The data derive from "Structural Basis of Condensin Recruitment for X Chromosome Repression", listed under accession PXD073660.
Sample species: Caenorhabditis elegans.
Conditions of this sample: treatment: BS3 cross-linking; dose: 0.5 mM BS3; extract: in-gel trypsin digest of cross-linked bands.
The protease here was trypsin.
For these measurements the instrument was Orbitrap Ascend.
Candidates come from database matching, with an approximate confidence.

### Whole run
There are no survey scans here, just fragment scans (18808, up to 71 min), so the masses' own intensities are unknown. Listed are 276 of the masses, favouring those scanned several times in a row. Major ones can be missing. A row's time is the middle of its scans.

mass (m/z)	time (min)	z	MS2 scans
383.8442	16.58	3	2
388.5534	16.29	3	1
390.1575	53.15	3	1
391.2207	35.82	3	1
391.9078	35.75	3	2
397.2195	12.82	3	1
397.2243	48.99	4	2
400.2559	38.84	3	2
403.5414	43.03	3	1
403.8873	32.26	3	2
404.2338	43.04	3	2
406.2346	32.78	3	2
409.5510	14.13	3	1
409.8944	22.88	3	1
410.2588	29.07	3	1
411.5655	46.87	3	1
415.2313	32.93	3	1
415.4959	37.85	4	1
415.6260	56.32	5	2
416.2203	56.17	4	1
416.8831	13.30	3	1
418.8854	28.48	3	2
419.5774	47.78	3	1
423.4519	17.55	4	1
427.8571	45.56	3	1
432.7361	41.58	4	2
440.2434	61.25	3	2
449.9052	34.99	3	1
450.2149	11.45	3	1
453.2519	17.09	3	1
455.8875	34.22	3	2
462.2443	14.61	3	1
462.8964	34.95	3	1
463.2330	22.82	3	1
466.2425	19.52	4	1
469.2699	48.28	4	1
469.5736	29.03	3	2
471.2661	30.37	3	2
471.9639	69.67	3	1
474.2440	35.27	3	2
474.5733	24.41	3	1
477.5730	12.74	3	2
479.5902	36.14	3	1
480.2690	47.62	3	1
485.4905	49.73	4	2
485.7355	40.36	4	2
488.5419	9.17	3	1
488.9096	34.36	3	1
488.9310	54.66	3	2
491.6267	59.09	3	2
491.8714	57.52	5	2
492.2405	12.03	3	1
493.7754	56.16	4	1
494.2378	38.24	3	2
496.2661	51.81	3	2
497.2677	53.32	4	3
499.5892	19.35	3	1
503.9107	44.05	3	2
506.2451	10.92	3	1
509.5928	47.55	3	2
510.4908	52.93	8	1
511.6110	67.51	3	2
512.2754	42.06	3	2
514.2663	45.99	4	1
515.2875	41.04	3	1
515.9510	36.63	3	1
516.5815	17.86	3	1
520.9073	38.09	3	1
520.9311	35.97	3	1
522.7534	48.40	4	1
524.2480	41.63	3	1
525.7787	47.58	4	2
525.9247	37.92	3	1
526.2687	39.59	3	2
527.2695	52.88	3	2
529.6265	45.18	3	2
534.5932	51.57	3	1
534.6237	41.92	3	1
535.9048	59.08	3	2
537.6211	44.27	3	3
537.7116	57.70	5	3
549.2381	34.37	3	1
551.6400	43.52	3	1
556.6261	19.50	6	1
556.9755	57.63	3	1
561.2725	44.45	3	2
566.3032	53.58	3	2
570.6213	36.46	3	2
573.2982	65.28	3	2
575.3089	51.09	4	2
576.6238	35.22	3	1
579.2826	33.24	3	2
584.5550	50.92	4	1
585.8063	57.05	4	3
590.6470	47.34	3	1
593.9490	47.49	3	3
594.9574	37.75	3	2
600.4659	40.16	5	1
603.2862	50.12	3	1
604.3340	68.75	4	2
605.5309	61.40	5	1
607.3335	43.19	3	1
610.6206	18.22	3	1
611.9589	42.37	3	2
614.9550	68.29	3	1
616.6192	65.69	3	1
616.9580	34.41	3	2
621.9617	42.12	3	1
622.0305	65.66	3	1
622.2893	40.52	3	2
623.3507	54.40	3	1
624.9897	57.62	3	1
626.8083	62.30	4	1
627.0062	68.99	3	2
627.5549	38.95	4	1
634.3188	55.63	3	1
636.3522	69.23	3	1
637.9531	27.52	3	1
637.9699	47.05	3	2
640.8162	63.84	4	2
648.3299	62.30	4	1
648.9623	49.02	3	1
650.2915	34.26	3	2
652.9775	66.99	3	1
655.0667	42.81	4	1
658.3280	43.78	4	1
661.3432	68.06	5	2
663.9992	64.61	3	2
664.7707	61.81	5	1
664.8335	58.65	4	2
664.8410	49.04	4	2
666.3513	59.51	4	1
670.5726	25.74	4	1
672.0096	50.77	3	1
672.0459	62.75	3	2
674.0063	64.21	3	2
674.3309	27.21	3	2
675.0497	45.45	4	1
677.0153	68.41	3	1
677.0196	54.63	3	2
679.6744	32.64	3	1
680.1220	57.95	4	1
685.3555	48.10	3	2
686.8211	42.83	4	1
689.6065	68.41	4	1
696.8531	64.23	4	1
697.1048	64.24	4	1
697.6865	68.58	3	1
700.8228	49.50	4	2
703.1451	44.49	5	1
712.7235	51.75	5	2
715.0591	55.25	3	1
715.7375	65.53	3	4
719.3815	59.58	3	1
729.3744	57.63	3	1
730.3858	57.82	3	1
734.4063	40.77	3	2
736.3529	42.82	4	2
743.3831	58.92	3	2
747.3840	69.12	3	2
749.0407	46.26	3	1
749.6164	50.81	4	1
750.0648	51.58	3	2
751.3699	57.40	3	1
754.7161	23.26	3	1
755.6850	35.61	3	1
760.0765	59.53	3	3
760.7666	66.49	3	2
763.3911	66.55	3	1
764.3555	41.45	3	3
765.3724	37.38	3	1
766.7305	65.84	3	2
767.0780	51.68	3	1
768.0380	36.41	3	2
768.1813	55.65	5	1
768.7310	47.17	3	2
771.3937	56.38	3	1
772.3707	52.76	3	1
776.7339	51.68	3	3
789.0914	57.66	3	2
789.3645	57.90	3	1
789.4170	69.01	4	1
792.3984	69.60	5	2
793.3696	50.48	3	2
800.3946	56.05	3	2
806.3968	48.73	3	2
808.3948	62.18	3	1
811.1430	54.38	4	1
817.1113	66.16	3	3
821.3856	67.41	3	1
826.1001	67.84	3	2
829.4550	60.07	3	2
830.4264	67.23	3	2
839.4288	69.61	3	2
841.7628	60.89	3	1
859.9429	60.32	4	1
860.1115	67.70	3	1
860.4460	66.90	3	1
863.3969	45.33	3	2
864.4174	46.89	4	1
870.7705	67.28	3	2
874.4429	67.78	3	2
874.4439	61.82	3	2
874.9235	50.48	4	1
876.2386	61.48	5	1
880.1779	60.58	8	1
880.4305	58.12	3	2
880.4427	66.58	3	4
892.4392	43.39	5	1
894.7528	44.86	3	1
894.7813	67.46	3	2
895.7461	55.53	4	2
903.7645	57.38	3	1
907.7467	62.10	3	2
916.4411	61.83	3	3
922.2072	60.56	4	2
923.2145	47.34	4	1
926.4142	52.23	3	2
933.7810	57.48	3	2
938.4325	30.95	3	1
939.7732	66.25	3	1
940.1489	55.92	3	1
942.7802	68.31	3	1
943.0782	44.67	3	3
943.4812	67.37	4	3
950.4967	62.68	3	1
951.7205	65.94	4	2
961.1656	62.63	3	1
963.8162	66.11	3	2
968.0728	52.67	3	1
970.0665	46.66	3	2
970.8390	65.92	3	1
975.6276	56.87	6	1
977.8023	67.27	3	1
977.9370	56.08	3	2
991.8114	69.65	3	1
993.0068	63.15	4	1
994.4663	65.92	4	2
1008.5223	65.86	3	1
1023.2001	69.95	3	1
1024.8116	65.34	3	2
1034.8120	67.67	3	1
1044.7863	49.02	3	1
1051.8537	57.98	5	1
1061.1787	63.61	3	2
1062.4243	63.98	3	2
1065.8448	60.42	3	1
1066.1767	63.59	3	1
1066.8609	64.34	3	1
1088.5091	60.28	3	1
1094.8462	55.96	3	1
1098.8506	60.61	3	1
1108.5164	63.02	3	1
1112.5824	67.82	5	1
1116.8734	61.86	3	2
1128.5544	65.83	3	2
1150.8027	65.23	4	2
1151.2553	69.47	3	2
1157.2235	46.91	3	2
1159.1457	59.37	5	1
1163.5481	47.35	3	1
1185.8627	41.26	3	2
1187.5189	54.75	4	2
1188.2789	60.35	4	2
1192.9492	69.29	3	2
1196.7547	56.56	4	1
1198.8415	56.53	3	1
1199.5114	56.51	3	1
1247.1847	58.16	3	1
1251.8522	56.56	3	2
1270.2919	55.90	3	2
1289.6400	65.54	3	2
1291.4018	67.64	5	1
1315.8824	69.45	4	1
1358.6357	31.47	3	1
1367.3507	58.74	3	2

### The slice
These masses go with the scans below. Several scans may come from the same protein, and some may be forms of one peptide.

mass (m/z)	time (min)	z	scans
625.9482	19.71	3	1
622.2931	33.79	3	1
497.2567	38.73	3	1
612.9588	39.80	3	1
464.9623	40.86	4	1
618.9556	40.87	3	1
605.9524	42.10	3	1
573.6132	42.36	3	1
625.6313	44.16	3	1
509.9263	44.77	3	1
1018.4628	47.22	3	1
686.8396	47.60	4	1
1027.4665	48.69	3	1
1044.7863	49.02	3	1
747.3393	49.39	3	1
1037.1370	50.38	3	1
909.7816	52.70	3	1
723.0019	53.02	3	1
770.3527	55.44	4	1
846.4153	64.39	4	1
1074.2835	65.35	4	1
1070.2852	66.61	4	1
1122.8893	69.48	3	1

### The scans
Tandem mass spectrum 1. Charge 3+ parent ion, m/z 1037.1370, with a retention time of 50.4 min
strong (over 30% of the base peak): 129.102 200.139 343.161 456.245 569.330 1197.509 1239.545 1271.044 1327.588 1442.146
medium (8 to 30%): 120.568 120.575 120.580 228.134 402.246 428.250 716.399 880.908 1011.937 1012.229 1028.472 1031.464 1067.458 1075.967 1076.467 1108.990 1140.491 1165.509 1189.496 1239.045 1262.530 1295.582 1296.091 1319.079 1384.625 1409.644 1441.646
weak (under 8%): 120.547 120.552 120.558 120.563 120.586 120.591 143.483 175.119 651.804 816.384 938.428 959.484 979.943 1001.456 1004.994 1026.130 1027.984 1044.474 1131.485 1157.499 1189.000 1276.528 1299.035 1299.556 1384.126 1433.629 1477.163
Proposed peptide: [Carbamidomethyl]-VADILFNEQM[Oxidation]DETEVEERNEQDVQR (very likely, 90%)
Labelled peaks:
129.10 → a1
175.12 → y1
200.14 → a2
228.13 → b2
343.16 → b3
402.25 → y3
428.25 → a4
456.25 → b4
569.33 → b5
651.80 → y10(2+)
716.40 → b6
816.38 → y13(2+)
880.91 → y14(2+)
938.43 → y15(2+)
959.48 → b8
979.94 → y16-CH4SO(2+)
1011.94 → y16(2+)
1031.46 → parent-NH3(3+)
1067.46 → y17-NH3(2+)
1075.97 → y17(2+)
1076.47 → y17(2+) isotope
1131.49 → y18-H2O(2+)
1140.49 → y18(2+)
1165.51 → y19-CH4SO(2+)
1189.00 → y19-NH3(2+)
1189.50 → y19-NH3(2+) isotope
1197.51 → y19(2+)
1239.05 → y20-CH4SO(2+)
1239.55 → y20-CH4SO(2+) isotope
1262.53 → y20-NH3(2+)
1271.04 → y20(2+)
1295.58 → y21-CH4SO(2+)
1296.09 → y21-CH4SO(2+) isotope
1319.08 → y21-NH3(2+)
1327.59 → y21(2+)
1384.13 → y22(2+)
1384.63 → y22(2+) isotope
1409.64 → y23-CH4SO(2+)
1441.65 → y23(2+)
1442.15 → y23(2+) isotope
1477.16 → y24(2+)

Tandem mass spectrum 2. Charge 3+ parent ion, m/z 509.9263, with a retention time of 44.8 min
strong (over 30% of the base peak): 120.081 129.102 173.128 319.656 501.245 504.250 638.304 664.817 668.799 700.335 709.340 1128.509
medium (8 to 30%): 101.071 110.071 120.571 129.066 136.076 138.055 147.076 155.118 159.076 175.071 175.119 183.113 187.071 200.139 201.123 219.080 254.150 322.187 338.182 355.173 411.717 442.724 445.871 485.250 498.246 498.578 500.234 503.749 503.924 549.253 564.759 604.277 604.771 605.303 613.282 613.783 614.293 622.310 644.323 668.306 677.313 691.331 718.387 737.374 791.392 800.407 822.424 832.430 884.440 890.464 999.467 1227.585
Proposed peptide: KATVEDFVH[Oxidation]YFR (likely, 65%)
Labelled peaks:
110.07 → immonium H
120.08 → immonium F
136.08 → immonium Y
173.13 → internal TV-CO
175.12 → y1
183.11 → b2-NH3
200.14 → b2
201.12 → internal TV
319.66 → y4(2+)
322.19 → y2
442.72 → y6(2+)
485.25 → y3
500.23 → y7(2+)
503.92 → parent-H2O(3+)
504.25 → parent-NH3(3+)
564.76 → y8(2+)
614.29 → y9(2+)
638.30 → y4
644.32 → b6
664.82 → y10(2+)
691.33 → y11-H2O(2+)
700.34 → y11(2+)
737.37 → y5
791.39 → b7
884.44 → y6
890.46 → b8
999.47 → y7
1128.51 → y8
1227.59 → y9

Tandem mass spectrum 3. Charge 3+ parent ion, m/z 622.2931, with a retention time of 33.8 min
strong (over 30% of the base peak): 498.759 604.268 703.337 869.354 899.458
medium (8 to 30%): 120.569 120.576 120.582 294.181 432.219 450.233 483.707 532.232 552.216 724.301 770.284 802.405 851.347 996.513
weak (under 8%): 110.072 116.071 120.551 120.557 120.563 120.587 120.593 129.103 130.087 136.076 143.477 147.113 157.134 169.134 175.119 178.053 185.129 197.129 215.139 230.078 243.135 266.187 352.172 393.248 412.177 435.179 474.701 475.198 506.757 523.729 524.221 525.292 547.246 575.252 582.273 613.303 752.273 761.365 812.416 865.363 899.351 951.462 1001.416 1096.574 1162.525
Proposed peptide: NDNAHW[Dioxidation]VPPVVGDQER (very likely, 90%)
Labelled peaks:
110.07 → immonium H
169.13 → internal VP-CO
175.12 → y1
197.13 → internal VP
230.08 → b2
294.18 → internal VPP
352.17 → y6(2+)
393.25 → internal VPPV
432.22 → y3
435.18 → b7(2+)
450.23 → y8(2+)
474.70 → b8-H2O(2+)
475.20 → b8-NH3(2+)
483.71 → b8(2+)
498.76 → y9(2+)
524.22 → a5
532.23 → b9(2+)
547.25 → y4
552.22 → b5
604.27 → y5
703.34 → y6
752.27 → b6-H2O
770.28 → b6
802.41 → y7
851.35 → b7-H2O
869.35 → b7
899.46 → y8
996.51 → y9
1162.53 → b10

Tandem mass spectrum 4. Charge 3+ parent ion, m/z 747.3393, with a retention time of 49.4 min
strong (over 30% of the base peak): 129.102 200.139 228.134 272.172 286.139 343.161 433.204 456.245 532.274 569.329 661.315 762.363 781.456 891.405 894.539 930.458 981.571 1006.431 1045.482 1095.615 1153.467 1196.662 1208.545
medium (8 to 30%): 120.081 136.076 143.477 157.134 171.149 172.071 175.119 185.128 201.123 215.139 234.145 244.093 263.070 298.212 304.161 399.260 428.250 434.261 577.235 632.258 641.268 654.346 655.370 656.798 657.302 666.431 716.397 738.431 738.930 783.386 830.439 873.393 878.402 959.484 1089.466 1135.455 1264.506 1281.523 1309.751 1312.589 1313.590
Relative to scan 1, the neutral mass is about 869.39 Da lighter. Shared peaks include that scan's b2, b3, b4, b5, b6, b8 and y1. Moved by the same mass, divided by the ion's charge: scan 1's y16(2+) to 577.24 (y9(2+) here), y17(2+) to 641.27 (y10(2+) here).
Proposed peptide: [Carbamidomethyl]-VADILFNEQM[Oxidation]DETEVEER (likely, 65%)
Labelled peaks:
120.08 → immonium F
129.10 → a1
175.12 → y1
200.14 → a2
228.13 → b2
244.09 → internal NE
263.07 → internal M[Oxidation]D
304.16 → y2
343.16 → b3
428.25 → a4
433.20 → y3
456.25 → b4
532.27 → y4
569.33 → b5
577.24 → y9(2+)
632.26 → y10-H2O(2+)
641.27 → y10(2+)
661.32 → y5
716.40 → b6
762.36 → y6
830.44 → b7
873.39 → y7-H2O
891.41 → y7
959.48 → b8
1006.43 → y8
1089.47 → y9-CH4SO
1135.46 → y9-H2O
1153.47 → y9
1264.51 → y10-NH3
1281.52 → y10

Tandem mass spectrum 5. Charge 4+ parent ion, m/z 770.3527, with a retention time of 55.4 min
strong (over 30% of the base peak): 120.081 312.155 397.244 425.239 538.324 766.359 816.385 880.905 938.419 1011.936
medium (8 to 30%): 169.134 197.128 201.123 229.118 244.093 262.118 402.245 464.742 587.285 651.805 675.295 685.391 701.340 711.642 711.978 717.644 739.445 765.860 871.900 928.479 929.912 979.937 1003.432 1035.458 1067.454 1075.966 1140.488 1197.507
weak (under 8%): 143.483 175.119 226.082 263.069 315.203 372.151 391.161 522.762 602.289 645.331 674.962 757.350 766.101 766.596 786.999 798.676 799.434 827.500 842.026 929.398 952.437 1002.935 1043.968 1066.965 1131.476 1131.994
Against scan 1, the neutral mass is about 31.01 Da lighter. Shared peaks include that scan's y10(2+), y13(2+), y14(2+), y15(2+), y16(2+), y17(2+), y18(2+) and y19(2+). Shifted by that mass: that scan's b2 to 197.13, b3 to 312.16, b4 to 425.24, b5 to 538.32, b6 to 685.39.
Proposed peptide: [Delta:H(2)C(2)]-VADILFNEQM[Oxidation]DETEVEERNEQDVQR (very likely, 90%)
Labelled peaks:
120.08 → immonium F
169.13 → a2
175.12 → y1
197.13 → b2
201.12 → internal DI-CO
226.08 → internal NE-H2O
229.12 → internal DI
244.09 → internal NE
262.12 → internal FN
263.07 → internal M[Oxidation]D
312.16 → b3
372.15 → internal NEQ
391.16 → internal FNE
397.24 → a4
402.25 → y3
425.24 → b4
522.76 → y8(2+)
538.32 → b5
587.29 → y9(2+)
645.33 → y5
651.81 → y10(2+)
674.96 → y16(3+)
675.30 → y16(3+) isotope
685.39 → b6
701.34 → y11(2+)
717.64 → y17(3+)
757.35 → y6-NH3
765.86 → y12(2+)
766.10 → parent-NH3(4+)
766.36 → y12(2+) isotope
798.68 → y19(3+)
799.43 → b7
816.39 → y13(2+)
871.90 → y14-H2O(2+)
880.91 → y14(2+)
928.48 → b8
929.91 → y15-NH3(2+)
938.42 → y15(2+)
979.94 → y16-CH4SO(2+)
1002.94 → y16-H2O(2+)
1003.43 → y16-NH3(2+)
1011.94 → y16(2+)
1043.97 → y17-CH4SO(2+)
1066.97 → y17-H2O(2+)
1067.45 → y17-NH3(2+)
1075.97 → y17(2+)
1131.48 → y18-H2O(2+)
1140.49 → y18(2+)
1197.51 → y19(2+)

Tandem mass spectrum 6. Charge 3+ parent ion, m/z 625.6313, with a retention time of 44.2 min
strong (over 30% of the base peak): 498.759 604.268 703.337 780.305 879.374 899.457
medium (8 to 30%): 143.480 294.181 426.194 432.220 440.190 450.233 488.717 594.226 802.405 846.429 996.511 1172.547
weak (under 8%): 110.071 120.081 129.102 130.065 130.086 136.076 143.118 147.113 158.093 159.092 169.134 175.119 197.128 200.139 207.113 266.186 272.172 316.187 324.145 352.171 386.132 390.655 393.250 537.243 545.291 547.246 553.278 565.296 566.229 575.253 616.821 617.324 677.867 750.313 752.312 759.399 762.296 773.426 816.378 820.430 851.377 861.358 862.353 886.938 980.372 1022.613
Relative to scan 3, the neutral mass is about 10.01 Da heavier. The peaks in common include scan 3's y5, y6, y6(2+), y7, y8, y8(2+), y9 and y9(2+). Moved by the same mass, divided by the ion's charge: scan 3's b6 to 780.31, b7 to 879.37, b7(2+) to 440.19, b8(2+) to 488.72, b9(2+) to 537.24.
Proposed peptide: [Acetyl]-NDNAHWVPPVVGDQER (very likely, 85%)
Labelled peaks:
110.07 → immonium H
158.09 → y1-NH3
159.09 → immonium W
169.13 → internal VP-CO
175.12 → y1
197.13 → internal VP
294.18 → internal VPP
324.15 → internal HW
352.17 → y6(2+)
386.13 → b3
390.66 → b6(2+)
393.25 → internal VPPV
432.22 → y3
440.19 → b7(2+)
450.23 → y8(2+)
488.72 → b8(2+)
498.76 → y9(2+)
537.24 → b9(2+)
547.25 → y4
565.30 → internal PPVVGD
566.23 → a5
594.23 → b5
604.27 → y5
703.34 → y6
752.31 → a6
762.30 → b6-H2O
780.31 → b6
802.41 → y7
851.38 → a7
861.36 → b7-H2O
862.35 → b7-NH3
879.37 → b7
899.46 → y8
996.51 → y9
1172.55 → b10

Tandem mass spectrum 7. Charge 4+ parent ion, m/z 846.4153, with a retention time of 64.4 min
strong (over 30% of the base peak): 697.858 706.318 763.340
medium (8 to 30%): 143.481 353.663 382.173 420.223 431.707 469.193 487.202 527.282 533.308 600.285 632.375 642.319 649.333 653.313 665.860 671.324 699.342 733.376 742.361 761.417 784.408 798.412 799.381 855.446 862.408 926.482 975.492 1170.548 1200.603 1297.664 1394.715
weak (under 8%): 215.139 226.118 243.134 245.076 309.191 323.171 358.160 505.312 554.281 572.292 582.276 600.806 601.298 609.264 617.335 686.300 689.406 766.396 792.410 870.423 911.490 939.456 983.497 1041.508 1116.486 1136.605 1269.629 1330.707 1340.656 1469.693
Proposed peptide: ELEDIALAADEVAELM[Oxidation]TSAPPPQLVGPSAEM[Oxidation]R (near certain, 99%)
Labelled peaks:
215.14 → a2
226.12 → internal PQ
243.13 → b2
245.08 → internal ED
323.17 → internal PPQ
353.66 → y6(2+)
358.16 → internal LED
382.17 → y7(2+)
420.22 → internal PPPQ
431.71 → y8(2+)
469.19 → b4-H2O
487.20 → b4
533.31 → internal PPPQL
572.29 → a5
582.28 → b5-H2O
600.29 → b5
600.81 → y11(2+)
609.26 → y5
617.34 → y12-CH4SO(2+)
632.38 → internal PPPQLV
642.32 → y6-CH4SO
649.33 → y12(2+)
653.31 → b6-H2O
665.86 → y13-CH4SO(2+)
671.32 → b6
697.86 → y13(2+)
699.34 → y7-CH4SO
706.32 → y6
733.38 → y14(2+)
763.34 → y7
766.40 → b7-H2O
784.41 → b7
798.41 → y8-CH4SO
855.45 → b8
862.41 → y8
911.49 → y9-CH4SO
926.48 → b9
975.49 → y9
1041.51 → b10
1136.61 → y11-CH4SO
1170.55 → b11
1200.60 → y11
1269.63 → b12
1297.66 → y12
1330.71 → y13-CH4SO
1340.66 → b13
1394.72 → y13
1469.69 → b14

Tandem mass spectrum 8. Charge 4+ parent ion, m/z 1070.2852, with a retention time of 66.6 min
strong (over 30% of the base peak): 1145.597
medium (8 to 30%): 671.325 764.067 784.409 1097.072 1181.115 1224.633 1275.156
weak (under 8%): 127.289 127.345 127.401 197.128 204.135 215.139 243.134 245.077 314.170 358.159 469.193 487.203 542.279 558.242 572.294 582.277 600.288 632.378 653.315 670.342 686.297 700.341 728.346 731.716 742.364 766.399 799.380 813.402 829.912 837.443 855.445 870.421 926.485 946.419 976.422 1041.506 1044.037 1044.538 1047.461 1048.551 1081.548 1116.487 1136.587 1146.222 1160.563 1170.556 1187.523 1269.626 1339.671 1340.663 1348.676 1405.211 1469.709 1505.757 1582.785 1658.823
Compared with scan 7, the neutral mass is about 895.48 Da heavier. Recurring here: scan 7's b7, b8, b9, b10, b11, b12, b13 and b14. Moved by the same mass, divided by the ion's charge: scan 7's y7 to 1658.82 (y15 here), y7(2+) to 829.91 (y15(2+) here), y11(2+) to 1048.55 (y19(2+) here), y12(2+) to 1097.07 (y20(2+) here), y13(2+) to 1145.60 (y21(2+) here).
Proposed peptide: ELEDIALAADEVAELM[Oxidation]TSAPPPQLVGPSAEMREEIQNIGK (near certain, 99%)
Labelled peaks:
204.14 → y2
215.14 → a2
243.13 → b2
245.08 → internal ED
314.17 → internal AEL
358.16 → internal LED
469.19 → b4-H2O
487.20 → b4
572.29 → a5
582.28 → b5-H2O
600.29 → b5
632.38 → internal PPPQLV
653.32 → b6-H2O
671.33 → b6
731.72 → y20(3+)
764.07 → y21(3+)
766.40 → b7-H2O
784.41 → b7
829.91 → y15(2+)
837.44 → b8-H2O
855.45 → b8
926.49 → b9
1041.51 → b10
1048.55 → y19(2+)
1097.07 → y20(2+)
1136.59 → y21-H2O(2+)
1145.60 → y21(2+)
1170.56 → b11
1181.12 → y22(2+)
1224.63 → y23(2+)
1269.63 → b12
1275.16 → y24(2+)
1339.67 → y25-H2O(2+)
1340.66 → b13
1348.68 → y25(2+)
1405.21 → y26(2+)
1469.71 → b14
1582.79 → b15
1658.82 → y15

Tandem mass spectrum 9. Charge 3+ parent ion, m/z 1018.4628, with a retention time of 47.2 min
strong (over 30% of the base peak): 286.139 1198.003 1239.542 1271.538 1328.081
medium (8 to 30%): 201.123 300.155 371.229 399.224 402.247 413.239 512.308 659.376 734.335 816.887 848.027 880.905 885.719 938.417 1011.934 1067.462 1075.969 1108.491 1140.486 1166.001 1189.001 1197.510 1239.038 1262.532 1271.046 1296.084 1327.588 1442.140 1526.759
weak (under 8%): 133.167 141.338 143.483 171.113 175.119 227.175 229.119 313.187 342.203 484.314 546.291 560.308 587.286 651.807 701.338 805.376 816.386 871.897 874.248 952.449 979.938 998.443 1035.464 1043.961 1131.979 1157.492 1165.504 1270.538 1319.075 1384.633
Relative to scan 1, this peptide measures about 56.02 Da lighter. Recurring here: scan 1's y1, y3, y10(2+), y13(2+), y14(2+), y15(2+), y16(2+) and y17(2+).
Proposed peptide: VADILFN[Deamidated]EQM[Oxidation]DETEVEERNEQDVQR (very likely, 90%); or VADILFNEQM[Oxidation]DETEVEERNEQDVQR at M+1 (long shot, 5%)
The 1 Da shift has two readings: isotope or deamidation.
Labelled peaks (top candidate):
171.11 → b2
175.12 → y1
201.12 → internal DI-CO
227.18 → internal IL
229.12 → internal DI
286.14 → b3
300.16 → internal ADI
342.20 → internal DIL
371.23 → a4
399.22 → b4
402.25 → y3
413.24 → internal ADIL
484.31 → a5
512.31 → b5
587.29 → y9(2+)
651.81 → y10(2+)
659.38 → b6
701.34 → y11(2+)
816.39 → y13(2+)
816.89 → y13(2+) isotope
871.90 → y14-H2O(2+)
880.91 → y14(2+)
938.42 → y15(2+)
979.94 → y16-CH4SO(2+)
1011.93 → y16(2+)
1067.46 → y17-NH3(2+)
1075.97 → y17(2+)
1131.98 → b19-NH3(2+)
1166.00 → y19-CH4SO(2+)
1189.00 → y19-H2O(2+)
1198.00 → y19(2+)
1239.54 → y20-CH4SO(2+)
1262.53 → y20-H2O(2+)
1271.54 → y20(2+)
1296.08 → y21-CH4SO(2+)
1319.08 → y21-H2O(2+)
1328.08 → y21(2+)
1384.63 → y22(2+)
1442.14 → y23(2+)

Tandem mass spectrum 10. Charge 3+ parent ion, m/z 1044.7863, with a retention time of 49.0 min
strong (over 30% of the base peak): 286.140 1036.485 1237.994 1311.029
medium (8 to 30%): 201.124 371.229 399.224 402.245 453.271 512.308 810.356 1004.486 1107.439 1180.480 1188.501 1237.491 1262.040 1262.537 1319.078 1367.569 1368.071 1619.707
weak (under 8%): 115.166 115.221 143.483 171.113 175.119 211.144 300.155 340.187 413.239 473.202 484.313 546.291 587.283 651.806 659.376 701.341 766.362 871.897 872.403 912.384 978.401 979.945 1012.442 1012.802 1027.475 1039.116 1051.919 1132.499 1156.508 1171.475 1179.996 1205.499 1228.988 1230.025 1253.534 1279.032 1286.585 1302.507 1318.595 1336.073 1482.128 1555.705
Relative to scan 1, this peptide measures about 22.95 Da heavier. Shared peaks include that scan's y1, y3 and y10(2+).
Proposed peptide: VADILFNEQM[Oxidation]DET[Phospho]EVEERNEQDVQR (very likely, 95%)
Labelled peaks:
171.11 → b2
175.12 → y1
286.14 → b3
300.16 → internal ADI
371.23 → a4
399.22 → b4
402.25 → y3
413.24 → internal ADIL
484.31 → a5
512.31 → b5
587.28 → y9(2+)
651.81 → y10(2+)
659.38 → b6
701.34 → y11(2+)
871.90 → y14-H3PO4(2+)
872.40 → y14-H3PO4(2+) isotope
912.38 → y14-NH3(2+)
978.40 → y15(2+)
1039.12 → parent-NH3(3+)
1051.92 → y16(2+)
1107.44 → y17-NH3(2+)
1171.48 → b19-NH3(2+)
1180.00 → b19(2+)
1180.48 → y18(2+)
1188.50 → y19-H3PO4(2+)
1205.50 → y19-CH4SO(2+)
1228.99 → y19-NH3(2+)
1237.49 → y19(2+)
1237.99 → y19(2+) isotope
1262.04 → y20-H3PO4(2+)
1262.54 → y20-H3PO4(2+) isotope
1279.03 → y20-CH4SO(2+)
1302.51 → y20-NH3(2+)
1311.03 → y20(2+)
1367.57 → y21(2+)
1368.07 → y21(2+) isotope

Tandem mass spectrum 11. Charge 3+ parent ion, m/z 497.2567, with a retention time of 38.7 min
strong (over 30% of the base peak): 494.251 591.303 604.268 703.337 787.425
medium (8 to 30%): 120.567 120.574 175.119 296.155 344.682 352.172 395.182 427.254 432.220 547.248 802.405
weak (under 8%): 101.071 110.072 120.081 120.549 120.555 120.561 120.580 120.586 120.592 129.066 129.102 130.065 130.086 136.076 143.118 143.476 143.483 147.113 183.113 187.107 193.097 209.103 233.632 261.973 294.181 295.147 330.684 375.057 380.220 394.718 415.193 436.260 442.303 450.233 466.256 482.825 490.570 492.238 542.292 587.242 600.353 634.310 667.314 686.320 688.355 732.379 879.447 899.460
Compared with scan 3, this peptide measures about 375.11 Da lighter. Recurring here: that scan's y3, y4, y5, y6, y6(2+), y7, y8 and y8(2+). Shifted by that mass, divided by the ion's charge: that scan's b6 to 395.18 (b3 here), b7 to 494.25 (b4 here), b8(2+) to 296.16 (b5(2+) here), b9(2+) to 344.68 (b6(2+) here), b10 to 787.43 (b7 here).
Proposed peptide: AHWVPPVVGDQER (near certain, 99%)
Labelled peaks:
101.07 → immonium Q
110.07 → immonium H
175.12 → y1
209.10 → b2
294.18 → internal VPP
296.16 → b5(2+)
344.68 → b6(2+)
352.17 → y6(2+)
395.18 → b3
415.19 → y3-NH3
432.22 → y3
450.23 → y8(2+)
466.26 → a4
494.25 → b4
547.25 → y4
587.24 → y5-NH3
591.30 → b5
604.27 → y5
688.36 → b6
703.34 → y6
787.43 → b7
802.41 → y7
899.46 → y8

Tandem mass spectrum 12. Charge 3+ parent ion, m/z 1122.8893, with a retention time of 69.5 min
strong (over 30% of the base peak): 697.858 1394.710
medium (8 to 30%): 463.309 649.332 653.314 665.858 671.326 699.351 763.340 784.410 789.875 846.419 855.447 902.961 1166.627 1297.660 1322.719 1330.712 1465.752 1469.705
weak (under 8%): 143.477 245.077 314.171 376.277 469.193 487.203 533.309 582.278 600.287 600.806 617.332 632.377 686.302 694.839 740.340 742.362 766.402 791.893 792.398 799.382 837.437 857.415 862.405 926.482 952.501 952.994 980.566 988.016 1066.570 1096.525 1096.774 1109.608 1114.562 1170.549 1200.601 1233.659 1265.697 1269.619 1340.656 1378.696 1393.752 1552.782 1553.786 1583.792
Relative to scan 7, the neutral mass is about 15.99 Da lighter. The peaks in common include scan 7's y7, y8, y11, y11(2+), y12, y12(2+), y13 and y13(2+).
Proposed peptide: ELEDIALAADEVAELMTSAPPPQLVGPSAEM[Oxidation]R (near certain, 99%)
Labelled peaks:
245.08 → internal ED
314.17 → internal AEL
469.19 → b4-H2O
487.20 → b4
533.31 → internal PPPQL
582.28 → b5-H2O
600.29 → b5
600.81 → y11(2+)
617.33 → y12-CH4SO(2+)
632.38 → internal PPPQLV
649.33 → y12(2+)
653.31 → b6-H2O
665.86 → y13-CH4SO(2+)
671.33 → b6
697.86 → y13(2+)
763.34 → y7
766.40 → b7-H2O
784.41 → b7
837.44 → b8-H2O
855.45 → b8
862.41 → y8
926.48 → b9
1170.55 → b11
1200.60 → y11
1233.66 → y12-CH4SO
1269.62 → b12
1297.66 → y12
1330.71 → y13-CH4SO
1340.66 → b13
1394.71 → y13
1465.75 → y14
1469.71 → b14
1552.78 → y15
1553.79 → y15 isotope

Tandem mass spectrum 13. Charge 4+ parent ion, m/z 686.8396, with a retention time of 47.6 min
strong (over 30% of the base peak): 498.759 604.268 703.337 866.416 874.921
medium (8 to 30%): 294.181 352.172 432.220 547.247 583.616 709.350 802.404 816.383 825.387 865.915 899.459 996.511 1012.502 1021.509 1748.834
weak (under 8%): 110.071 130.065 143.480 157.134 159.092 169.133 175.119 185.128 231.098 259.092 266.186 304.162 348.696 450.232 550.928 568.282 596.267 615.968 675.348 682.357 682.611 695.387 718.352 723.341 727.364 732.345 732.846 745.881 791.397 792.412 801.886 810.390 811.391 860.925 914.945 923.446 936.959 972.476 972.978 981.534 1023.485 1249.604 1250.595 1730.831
Compared with scan 11, the neutral mass is about 1254.58 Da heavier. The peaks in common include scan 11's y3, y4, y5, y6, y6(2+), y7, y8 and y8(2+). Moved by the same mass, divided by the ion's charge: that scan's b4 to 1748.83 (b15 here), b5(2+) to 923.45 (b16(2+) here).
Proposed peptide: EEIQNIGKNDNAHWVPPVVGDQER (near certain, 99%)
Labelled peaks:
110.07 → immonium H
159.09 → immonium W
175.12 → y1
231.10 → a2
259.09 → b2
294.18 → internal VPP
304.16 → y2
352.17 → y6(2+)
432.22 → y3
450.23 → y8(2+)
498.76 → y9(2+)
547.25 → y4
583.62 → b15(3+)
596.27 → b5-H2O
604.27 → y5
615.97 → b16(3+)
703.34 → y6
709.35 → b6-H2O
723.34 → b13-H2O(2+)
727.36 → b6
732.35 → b13(2+)
732.85 → b13(2+) isotope
802.40 → y7
816.38 → b14-H2O(2+)
825.39 → b14(2+)
865.92 → b15-H2O(2+)
866.42 → b15-H2O(2+) isotope
874.92 → b15(2+)
899.46 → y8
923.45 → b16(2+)
972.48 → y17-NH3(2+)
972.98 → y17-NH3(2+) isotope
996.51 → y9
1012.50 → b18-H2O(2+)
1021.51 → b18(2+)
1730.83 → b15-H2O
1748.83 → b15

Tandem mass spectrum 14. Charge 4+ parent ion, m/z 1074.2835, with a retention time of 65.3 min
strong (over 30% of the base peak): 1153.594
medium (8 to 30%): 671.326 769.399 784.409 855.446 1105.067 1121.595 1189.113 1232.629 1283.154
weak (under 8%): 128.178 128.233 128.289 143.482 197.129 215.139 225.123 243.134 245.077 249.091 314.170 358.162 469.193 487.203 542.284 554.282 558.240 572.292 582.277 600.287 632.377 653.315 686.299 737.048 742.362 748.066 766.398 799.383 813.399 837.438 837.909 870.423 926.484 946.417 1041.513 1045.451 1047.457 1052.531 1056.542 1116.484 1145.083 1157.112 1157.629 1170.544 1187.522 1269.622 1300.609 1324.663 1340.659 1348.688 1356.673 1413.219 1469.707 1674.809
Relative to scan 8, the neutral mass is about 15.99 Da heavier. The peaks in common include scan 8's b7, b8, b9, b10, b11, b12, b13 and b14. Moved by the same mass, divided by the ion's charge: scan 8's y15 to 1674.81, y15(2+) to 837.91, y19(2+) to 1056.54, y20(2+) to 1105.07, y20(3+) to 737.05.
Proposed peptide: ELEDIALAADEVAELM[Oxidation]TSAPPPQLVGPSAEM[Oxidation]REEIQNIGK (near certain, 98%)
Labelled peaks:
215.14 → a2
225.12 → b2-H2O
243.13 → b2
245.08 → internal ED
249.09 → internal M[Oxidation]T
314.17 → internal AEL
358.16 → internal LED
469.19 → b4-H2O
487.20 → b4
572.29 → a5
582.28 → b5-H2O
600.29 → b5
632.38 → internal PPPQLV
653.32 → b6-H2O
671.33 → b6
737.05 → y20(3+)
766.40 → b7-H2O
769.40 → y21(3+)
784.41 → b7
837.44 → b8-H2O
837.91 → y15(2+)
855.45 → b8
926.48 → b9
1041.51 → b10
1056.54 → y19(2+)
1105.07 → y20(2+)
1121.60 → y21-CH4SO(2+)
1145.08 → y21-NH3(2+)
1153.59 → y21(2+)
1157.11 → y22-CH4SO(2+)
1170.54 → b11
1189.11 → y22(2+)
1232.63 → y23(2+)
1269.62 → b12
1283.15 → y24(2+)
1340.66 → b13
1356.67 → y25(2+)
1413.22 → y26(2+)
1469.71 → b14
1674.81 → y15

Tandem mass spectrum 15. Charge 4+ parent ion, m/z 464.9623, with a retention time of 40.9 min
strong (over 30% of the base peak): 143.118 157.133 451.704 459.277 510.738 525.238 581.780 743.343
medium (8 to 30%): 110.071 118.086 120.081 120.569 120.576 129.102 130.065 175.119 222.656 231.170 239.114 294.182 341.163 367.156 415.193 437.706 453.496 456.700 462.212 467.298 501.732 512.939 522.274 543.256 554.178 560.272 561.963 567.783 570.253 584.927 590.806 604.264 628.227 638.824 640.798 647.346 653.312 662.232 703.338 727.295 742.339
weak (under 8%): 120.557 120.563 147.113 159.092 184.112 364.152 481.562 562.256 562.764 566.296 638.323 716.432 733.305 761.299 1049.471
Proposed peptide: NDNAHWVPPVVGDQER and an aluminium ion in place of three protons (+23.958 Da), position not fixed by the fragments (very likely, 90%)
Labelled peaks:
110.07 → immonium H
159.09 → immonium W
175.12 → y1
294.18 → internal VPP
364.15 → y6(2+)
415.19 → y3-NH3
462.21 → y8(2+)
481.56 → y12(3+)
501.73 → y9-H2O(2+)
510.74 → y9(2+)
543.26 → y14(3+)
554.18 → y4-NH3
560.27 → y10(2+)
628.23 → y5
653.31 → y11(2+)
727.30 → y6

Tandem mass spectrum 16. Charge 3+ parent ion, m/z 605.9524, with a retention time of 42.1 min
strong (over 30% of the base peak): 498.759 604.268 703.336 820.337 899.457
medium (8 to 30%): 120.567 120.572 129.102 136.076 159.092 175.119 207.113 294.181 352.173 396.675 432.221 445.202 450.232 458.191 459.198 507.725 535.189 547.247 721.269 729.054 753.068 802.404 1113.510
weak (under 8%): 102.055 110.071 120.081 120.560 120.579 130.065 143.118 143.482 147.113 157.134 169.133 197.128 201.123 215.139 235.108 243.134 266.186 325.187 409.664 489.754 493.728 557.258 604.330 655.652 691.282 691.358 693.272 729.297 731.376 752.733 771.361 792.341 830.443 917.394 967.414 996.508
Proposed peptide: N[Ammonia-loss]DNAHWVPPVVGDQER (long shot, 35%); or NDN[Ammonia-loss]AHWVPPVVGDQER (long shot, 35%)
Positional isomers that this scan does not fully resolve.
Labelled peaks (top candidate):
102.06 → immonium E
110.07 → immonium H
159.09 → immonium W
169.13 → internal VP-CO
175.12 → y1
197.13 → internal VP
294.18 → internal VPP
352.17 → y6(2+)
432.22 → y3
450.23 → y8(2+)
459.20 → b8(2+)
489.75 → y9-H2O(2+)
498.76 → y9(2+)
507.73 → b9(2+)
535.19 → b5
547.25 → y4
557.26 → b10(2+)
604.27 → y5
693.27 → a6
703.34 → y6
721.27 → b6
792.34 → a7
802.40 → y7
820.34 → b7
899.46 → y8
917.39 → b8
996.51 → y9
1113.51 → b10

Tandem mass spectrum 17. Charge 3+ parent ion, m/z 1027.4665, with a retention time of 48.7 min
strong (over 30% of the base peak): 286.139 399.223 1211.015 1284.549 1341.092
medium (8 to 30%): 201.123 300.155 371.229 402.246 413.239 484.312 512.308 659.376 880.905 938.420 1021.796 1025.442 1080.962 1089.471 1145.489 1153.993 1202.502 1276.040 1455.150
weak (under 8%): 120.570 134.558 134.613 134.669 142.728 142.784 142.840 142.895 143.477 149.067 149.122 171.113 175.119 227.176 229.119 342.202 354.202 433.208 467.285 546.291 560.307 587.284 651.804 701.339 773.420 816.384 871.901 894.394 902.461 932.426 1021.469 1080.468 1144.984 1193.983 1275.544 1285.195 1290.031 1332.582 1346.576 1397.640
Proposed peptide: [Dimethyl]-VADILFNEQM[Oxidation]DETEVEERNEQDVQR (toss-up, 40%)
Labelled peaks:
175.12 → y1
402.25 → y3
587.28 → y9(2+)
651.80 → y10(2+)
701.34 → y11(2+)
816.38 → y13(2+)
871.90 → y14-H2O(2+)
880.91 → y14(2+)
938.42 → y15(2+)
1021.47 → parent-H2O(3+)
1021.80 → parent-NH3(3+)

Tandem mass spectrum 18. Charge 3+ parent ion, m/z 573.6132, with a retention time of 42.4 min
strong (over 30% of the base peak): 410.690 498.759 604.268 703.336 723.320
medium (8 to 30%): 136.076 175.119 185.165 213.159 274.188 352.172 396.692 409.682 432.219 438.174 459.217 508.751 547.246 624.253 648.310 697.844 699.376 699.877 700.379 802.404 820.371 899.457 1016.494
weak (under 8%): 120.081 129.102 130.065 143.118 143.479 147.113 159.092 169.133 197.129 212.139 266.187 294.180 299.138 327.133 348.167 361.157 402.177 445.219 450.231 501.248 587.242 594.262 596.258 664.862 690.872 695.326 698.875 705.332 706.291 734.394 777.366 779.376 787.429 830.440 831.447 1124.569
Against scan 11, the neutral mass is about 229.07 Da heavier. Recurring here: that scan's y3, y4, y5, y6, y6(2+), y7, y8 and y8(2+). Moved by the same mass, divided by the ion's charge: scan 11's b2 to 438.17 (b4 here), b3 to 624.25 (b5 here), b4 to 723.32 (b6 here), b5 to 820.37 (b7 here), b5(2+) to 410.69 (b7(2+) here).
Proposed peptide: DNAHWVPPVVGDQER (near certain, 99%)
Labelled peaks:
159.09 → immonium W
169.13 → internal VP-CO
175.12 → y1
197.13 → internal VP
294.18 → internal VPP
352.17 → y6(2+)
402.18 → b7-NH3(2+)
410.69 → b7(2+)
432.22 → y3
438.17 → b4
450.23 → y8(2+)
459.22 → b8(2+)
498.76 → y9(2+)
508.75 → b9(2+)
547.25 → y4
587.24 → y5-NH3
596.26 → a5
604.27 → y5
624.25 → b5
695.33 → a6
703.34 → y6
706.29 → b6-NH3
723.32 → b6
802.40 → y7
820.37 → b7
899.46 → y8
1016.49 → b9

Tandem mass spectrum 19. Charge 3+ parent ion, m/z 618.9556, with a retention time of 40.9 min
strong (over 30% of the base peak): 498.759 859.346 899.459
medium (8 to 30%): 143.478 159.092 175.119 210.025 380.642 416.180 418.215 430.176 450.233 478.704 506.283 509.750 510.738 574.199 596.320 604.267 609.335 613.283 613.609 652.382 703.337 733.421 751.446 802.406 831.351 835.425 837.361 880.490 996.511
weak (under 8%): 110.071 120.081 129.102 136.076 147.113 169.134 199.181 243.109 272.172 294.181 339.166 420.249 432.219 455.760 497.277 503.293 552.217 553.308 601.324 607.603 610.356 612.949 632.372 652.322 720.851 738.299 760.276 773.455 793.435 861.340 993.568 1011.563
Proposed peptide: no peptide assigned

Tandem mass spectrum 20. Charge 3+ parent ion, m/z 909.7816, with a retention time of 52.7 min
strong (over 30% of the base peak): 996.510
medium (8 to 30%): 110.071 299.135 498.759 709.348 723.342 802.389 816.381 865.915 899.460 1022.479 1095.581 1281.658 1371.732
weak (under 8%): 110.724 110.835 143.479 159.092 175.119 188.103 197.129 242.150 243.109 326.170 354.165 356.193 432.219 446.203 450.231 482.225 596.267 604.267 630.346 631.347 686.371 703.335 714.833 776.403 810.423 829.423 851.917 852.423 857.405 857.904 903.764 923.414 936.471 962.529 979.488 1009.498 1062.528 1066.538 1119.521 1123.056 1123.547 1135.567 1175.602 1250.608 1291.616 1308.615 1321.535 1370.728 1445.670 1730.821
Proposed peptide: EEIQNIGKN[Ammonia-loss]DNAHWVPPVVGDQER (long shot, 25%); or EEIQNIGKNDN[Ammonia-loss]AHWVPPVVGDQER (long shot, 10%)
Positional isomers that this scan does not fully resolve.
Labelled peaks (top candidate):
110.07 → immonium H
159.09 → immonium W
175.12 → y1
197.13 → internal VP
242.15 → internal IQ
243.11 → internal QN
354.17 → b3-H2O
356.19 → internal IQN
432.22 → y3
450.23 → y8(2+)
482.23 → b4-H2O
498.76 → y9(2+)
596.27 → b5-H2O
604.27 → y5
703.34 → y6
709.35 → b6-H2O
714.83 → b13-H2O(2+)
857.41 → b15-H2O(2+)
857.90 → b15-NH3(2+)
899.46 → y8
903.76 → parent-H2O(3+)
979.49 → y9-NH3
996.51 → y9
1009.50 → b9
1062.53 → b19(2+)
1095.58 → y10
1281.66 → y11

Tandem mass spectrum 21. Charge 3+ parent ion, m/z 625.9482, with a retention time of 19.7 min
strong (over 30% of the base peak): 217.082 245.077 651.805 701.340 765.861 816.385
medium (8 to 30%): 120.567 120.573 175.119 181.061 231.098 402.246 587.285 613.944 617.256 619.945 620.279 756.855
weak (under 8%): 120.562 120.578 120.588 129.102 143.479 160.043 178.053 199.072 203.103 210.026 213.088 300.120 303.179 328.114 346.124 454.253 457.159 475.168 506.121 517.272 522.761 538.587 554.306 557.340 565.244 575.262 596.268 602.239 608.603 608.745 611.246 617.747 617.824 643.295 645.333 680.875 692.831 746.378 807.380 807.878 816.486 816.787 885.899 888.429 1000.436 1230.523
Compared with scan 1, the neutral mass is about 1233.57 Da lighter. Shared peaks include scan 1's y1, y3, y10(2+) and y13(2+).
Proposed peptide: DETEVEERNEQDVQR (near certain, 99%)
Labelled peaks:
175.12 → y1
203.10 → internal ET-CO
213.09 → internal ET-H2O
217.08 → a2
231.10 → internal ET
245.08 → b2
303.18 → y2
328.11 → b3-H2O
346.12 → b3
402.25 → y3
457.16 → b4-H2O
475.17 → b4
517.27 → y4
522.76 → y8(2+)
587.29 → y9(2+)
619.95 → parent-H2O(3+)
620.28 → parent-NH3(3+)
643.30 → y10-NH3(2+)
645.33 → y5
651.81 → y10(2+)
692.83 → y11-NH3(2+)
701.34 → y11(2+)
756.86 → y12-H2O(2+)
765.86 → y12(2+)
807.38 → y13-H2O(2+)
807.88 → y13-NH3(2+)
816.39 → y13(2+)

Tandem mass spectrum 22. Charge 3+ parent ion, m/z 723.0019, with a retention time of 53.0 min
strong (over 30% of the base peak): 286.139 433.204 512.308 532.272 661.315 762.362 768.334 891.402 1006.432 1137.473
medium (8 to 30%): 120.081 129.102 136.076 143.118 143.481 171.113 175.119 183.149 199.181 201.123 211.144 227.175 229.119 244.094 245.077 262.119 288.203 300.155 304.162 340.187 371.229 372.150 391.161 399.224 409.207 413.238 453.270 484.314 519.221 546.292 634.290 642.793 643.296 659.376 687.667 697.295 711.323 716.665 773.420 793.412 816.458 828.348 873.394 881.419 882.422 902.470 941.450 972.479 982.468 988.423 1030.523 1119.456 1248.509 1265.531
Relative to scan 9, this peptide measures about 886.38 Da lighter. The peaks in common include scan 9's b2, b3, b4, b5, b6 and y1. Shifted by that mass, divided by the ion's charge: that scan's y20(2+) to 828.35 (y13(2+) here).
Proposed peptide: VADILFNEQMDETEVEER (near certain, 99%)
Labelled peaks:
120.08 → immonium F
143.12 → a2
171.11 → b2
175.12 → y1
199.18 → internal IL-CO
201.12 → internal DI-CO
227.18 → internal IL
229.12 → internal DI
244.09 → internal NE
245.08 → internal DE
262.12 → internal FN
286.14 → b3
300.16 → internal ADI
304.16 → y2
371.23 → a4
372.15 → internal NEQ
391.16 → internal FNE
399.22 → b4
413.24 → internal ADIL
433.20 → y3
484.31 → a5
512.31 → b5
519.22 → internal FNEQ
532.27 → y4
659.38 → b6
661.32 → y5
762.36 → y6
773.42 → b7
828.35 → y13(2+)
873.39 → y7-H2O
891.40 → y7
902.47 → b8
988.42 → y8-H2O
1006.43 → y8
1030.52 → b9
1119.46 → y9-H2O
1137.47 → y9
1248.51 → y10-NH3
1265.53 → y10

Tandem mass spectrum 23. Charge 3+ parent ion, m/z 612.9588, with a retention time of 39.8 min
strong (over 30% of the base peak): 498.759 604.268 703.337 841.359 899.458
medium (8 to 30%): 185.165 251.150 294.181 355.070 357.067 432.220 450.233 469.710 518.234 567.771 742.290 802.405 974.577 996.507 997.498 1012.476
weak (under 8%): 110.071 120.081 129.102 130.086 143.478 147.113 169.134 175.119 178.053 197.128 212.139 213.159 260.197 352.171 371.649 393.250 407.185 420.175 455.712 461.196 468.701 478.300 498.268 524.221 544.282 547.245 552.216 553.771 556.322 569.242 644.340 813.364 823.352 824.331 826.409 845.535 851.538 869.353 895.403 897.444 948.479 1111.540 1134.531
Relative to scan 3, this peptide measures about 28.00 Da lighter. Recurring here: that scan's y5, y6, y6(2+), y7, y8, y8(2+), y9 and y9(2+). Shifted by that mass, divided by the ion's charge: that scan's b6 to 742.29, b7 to 841.36, b8(2+) to 469.71, b9(2+) to 518.23, b10 to 1134.53.
Proposed peptide: NDNAHW[Trp->Kynurenin]VPPVVGDQER (very likely, 90%)
Labelled peaks:
110.07 → immonium H
169.13 → internal VP-CO
175.12 → y1
197.13 → internal VP
294.18 → internal VPP
352.17 → y6(2+)
371.65 → b6(2+)
393.25 → internal VPPV
432.22 → y3
450.23 → y8(2+)
461.20 → b8-NH3(2+)
469.71 → b8(2+)
498.76 → y9(2+)
518.23 → b9(2+)
524.22 → a5
547.25 → y4
552.22 → b5
567.77 → b10(2+)
604.27 → y5
703.34 → y6
742.29 → b6
802.41 → y7
813.36 → a7
823.35 → b7-H2O
824.33 → b7-NH3
841.36 → b7
899.46 → y8
996.51 → y9
1134.53 → b10

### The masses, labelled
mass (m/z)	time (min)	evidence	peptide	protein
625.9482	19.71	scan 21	DETEVEERNEQDVQR	dpy-26
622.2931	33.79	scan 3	NDNAHW[Dioxidation]VPPVVGDQER	dpy-26
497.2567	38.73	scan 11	AHWVPPVVGDQER	dpy-26
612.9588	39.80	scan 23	NDNAHW[Trp->Kynurenin]VPPVVGDQER	dpy-26
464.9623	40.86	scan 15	NDNAHWVPPVVGDQER with an aluminium ion in place of three protons (+23.958 Da); the site is not settled	dpy-26
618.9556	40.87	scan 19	unlabelled	-
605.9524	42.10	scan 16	N[Ammonia-loss]DNAHWVPPVVGDQER (only a guess)	dpy-26, if the peptide is right
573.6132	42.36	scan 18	DNAHWVPPVVGDQER	dpy-26
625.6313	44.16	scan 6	[Acetyl]-NDNAHWVPPVVGDQER	dpy-26
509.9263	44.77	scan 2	KATVEDFVH[Oxidation]YFR (uncertain)	dpy-26, if the peptide is right
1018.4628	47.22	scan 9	VADILFN[Deamidated]EQM[Oxidation]DETEVEERNEQDVQR	dpy-26
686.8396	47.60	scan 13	EEIQNIGKNDNAHWVPPVVGDQER	dpy-26
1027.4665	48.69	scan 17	[Dimethyl]-VADILFNEQM[Oxidation]DETEVEERNEQDVQR (only a guess)	dpy-26, if the peptide is right
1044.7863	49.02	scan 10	VADILFNEQM[Oxidation]DET[Phospho]EVEERNEQDVQR	dpy-26
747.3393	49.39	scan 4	[Carbamidomethyl]-VADILFNEQM[Oxidation]DETEVEER (uncertain)	dpy-26, if the peptide is right
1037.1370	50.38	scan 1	[Carbamidomethyl]-VADILFNEQM[Oxidation]DETEVEERNEQDVQR	dpy-26
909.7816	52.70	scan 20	EEIQNIGKN[Ammonia-loss]DNAHWVPPVVGDQER (only a guess)	dpy-26, if the peptide is right
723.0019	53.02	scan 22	VADILFNEQMDETEVEER	dpy-26
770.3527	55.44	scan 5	[Delta:H(2)C(2)]-VADILFNEQM[Oxidation]DETEVEERNEQDVQR	dpy-26
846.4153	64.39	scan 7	ELEDIALAADEVAELM[Oxidation]TSAPPPQLVGPSAEM[Oxidation]R	dpy-26
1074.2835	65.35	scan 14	ELEDIALAADEVAELM[Oxidation]TSAPPPQLVGPSAEM[Oxidation]REEIQNIGK	dpy-26
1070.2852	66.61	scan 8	ELEDIALAADEVAELM[Oxidation]TSAPPPQLVGPSAEMREEIQNIGK	dpy-26
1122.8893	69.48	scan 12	ELEDIALAADEVAELMTSAPPPQLVGPSAEM[Oxidation]R	dpy-26

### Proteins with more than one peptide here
- Scans 1, 3, 5, 6, 7, 8, 9, 10, 11, 12, 13, 14, 15, 18, 21, 22 and 23: 9 peptides of Condensin complex subunit dpy-26 (dpy-26, G5EGE9). These scans cover residues 685-765 of its 1263 residues. Scans 2, 4, 16, 17 and 20 may belong here too.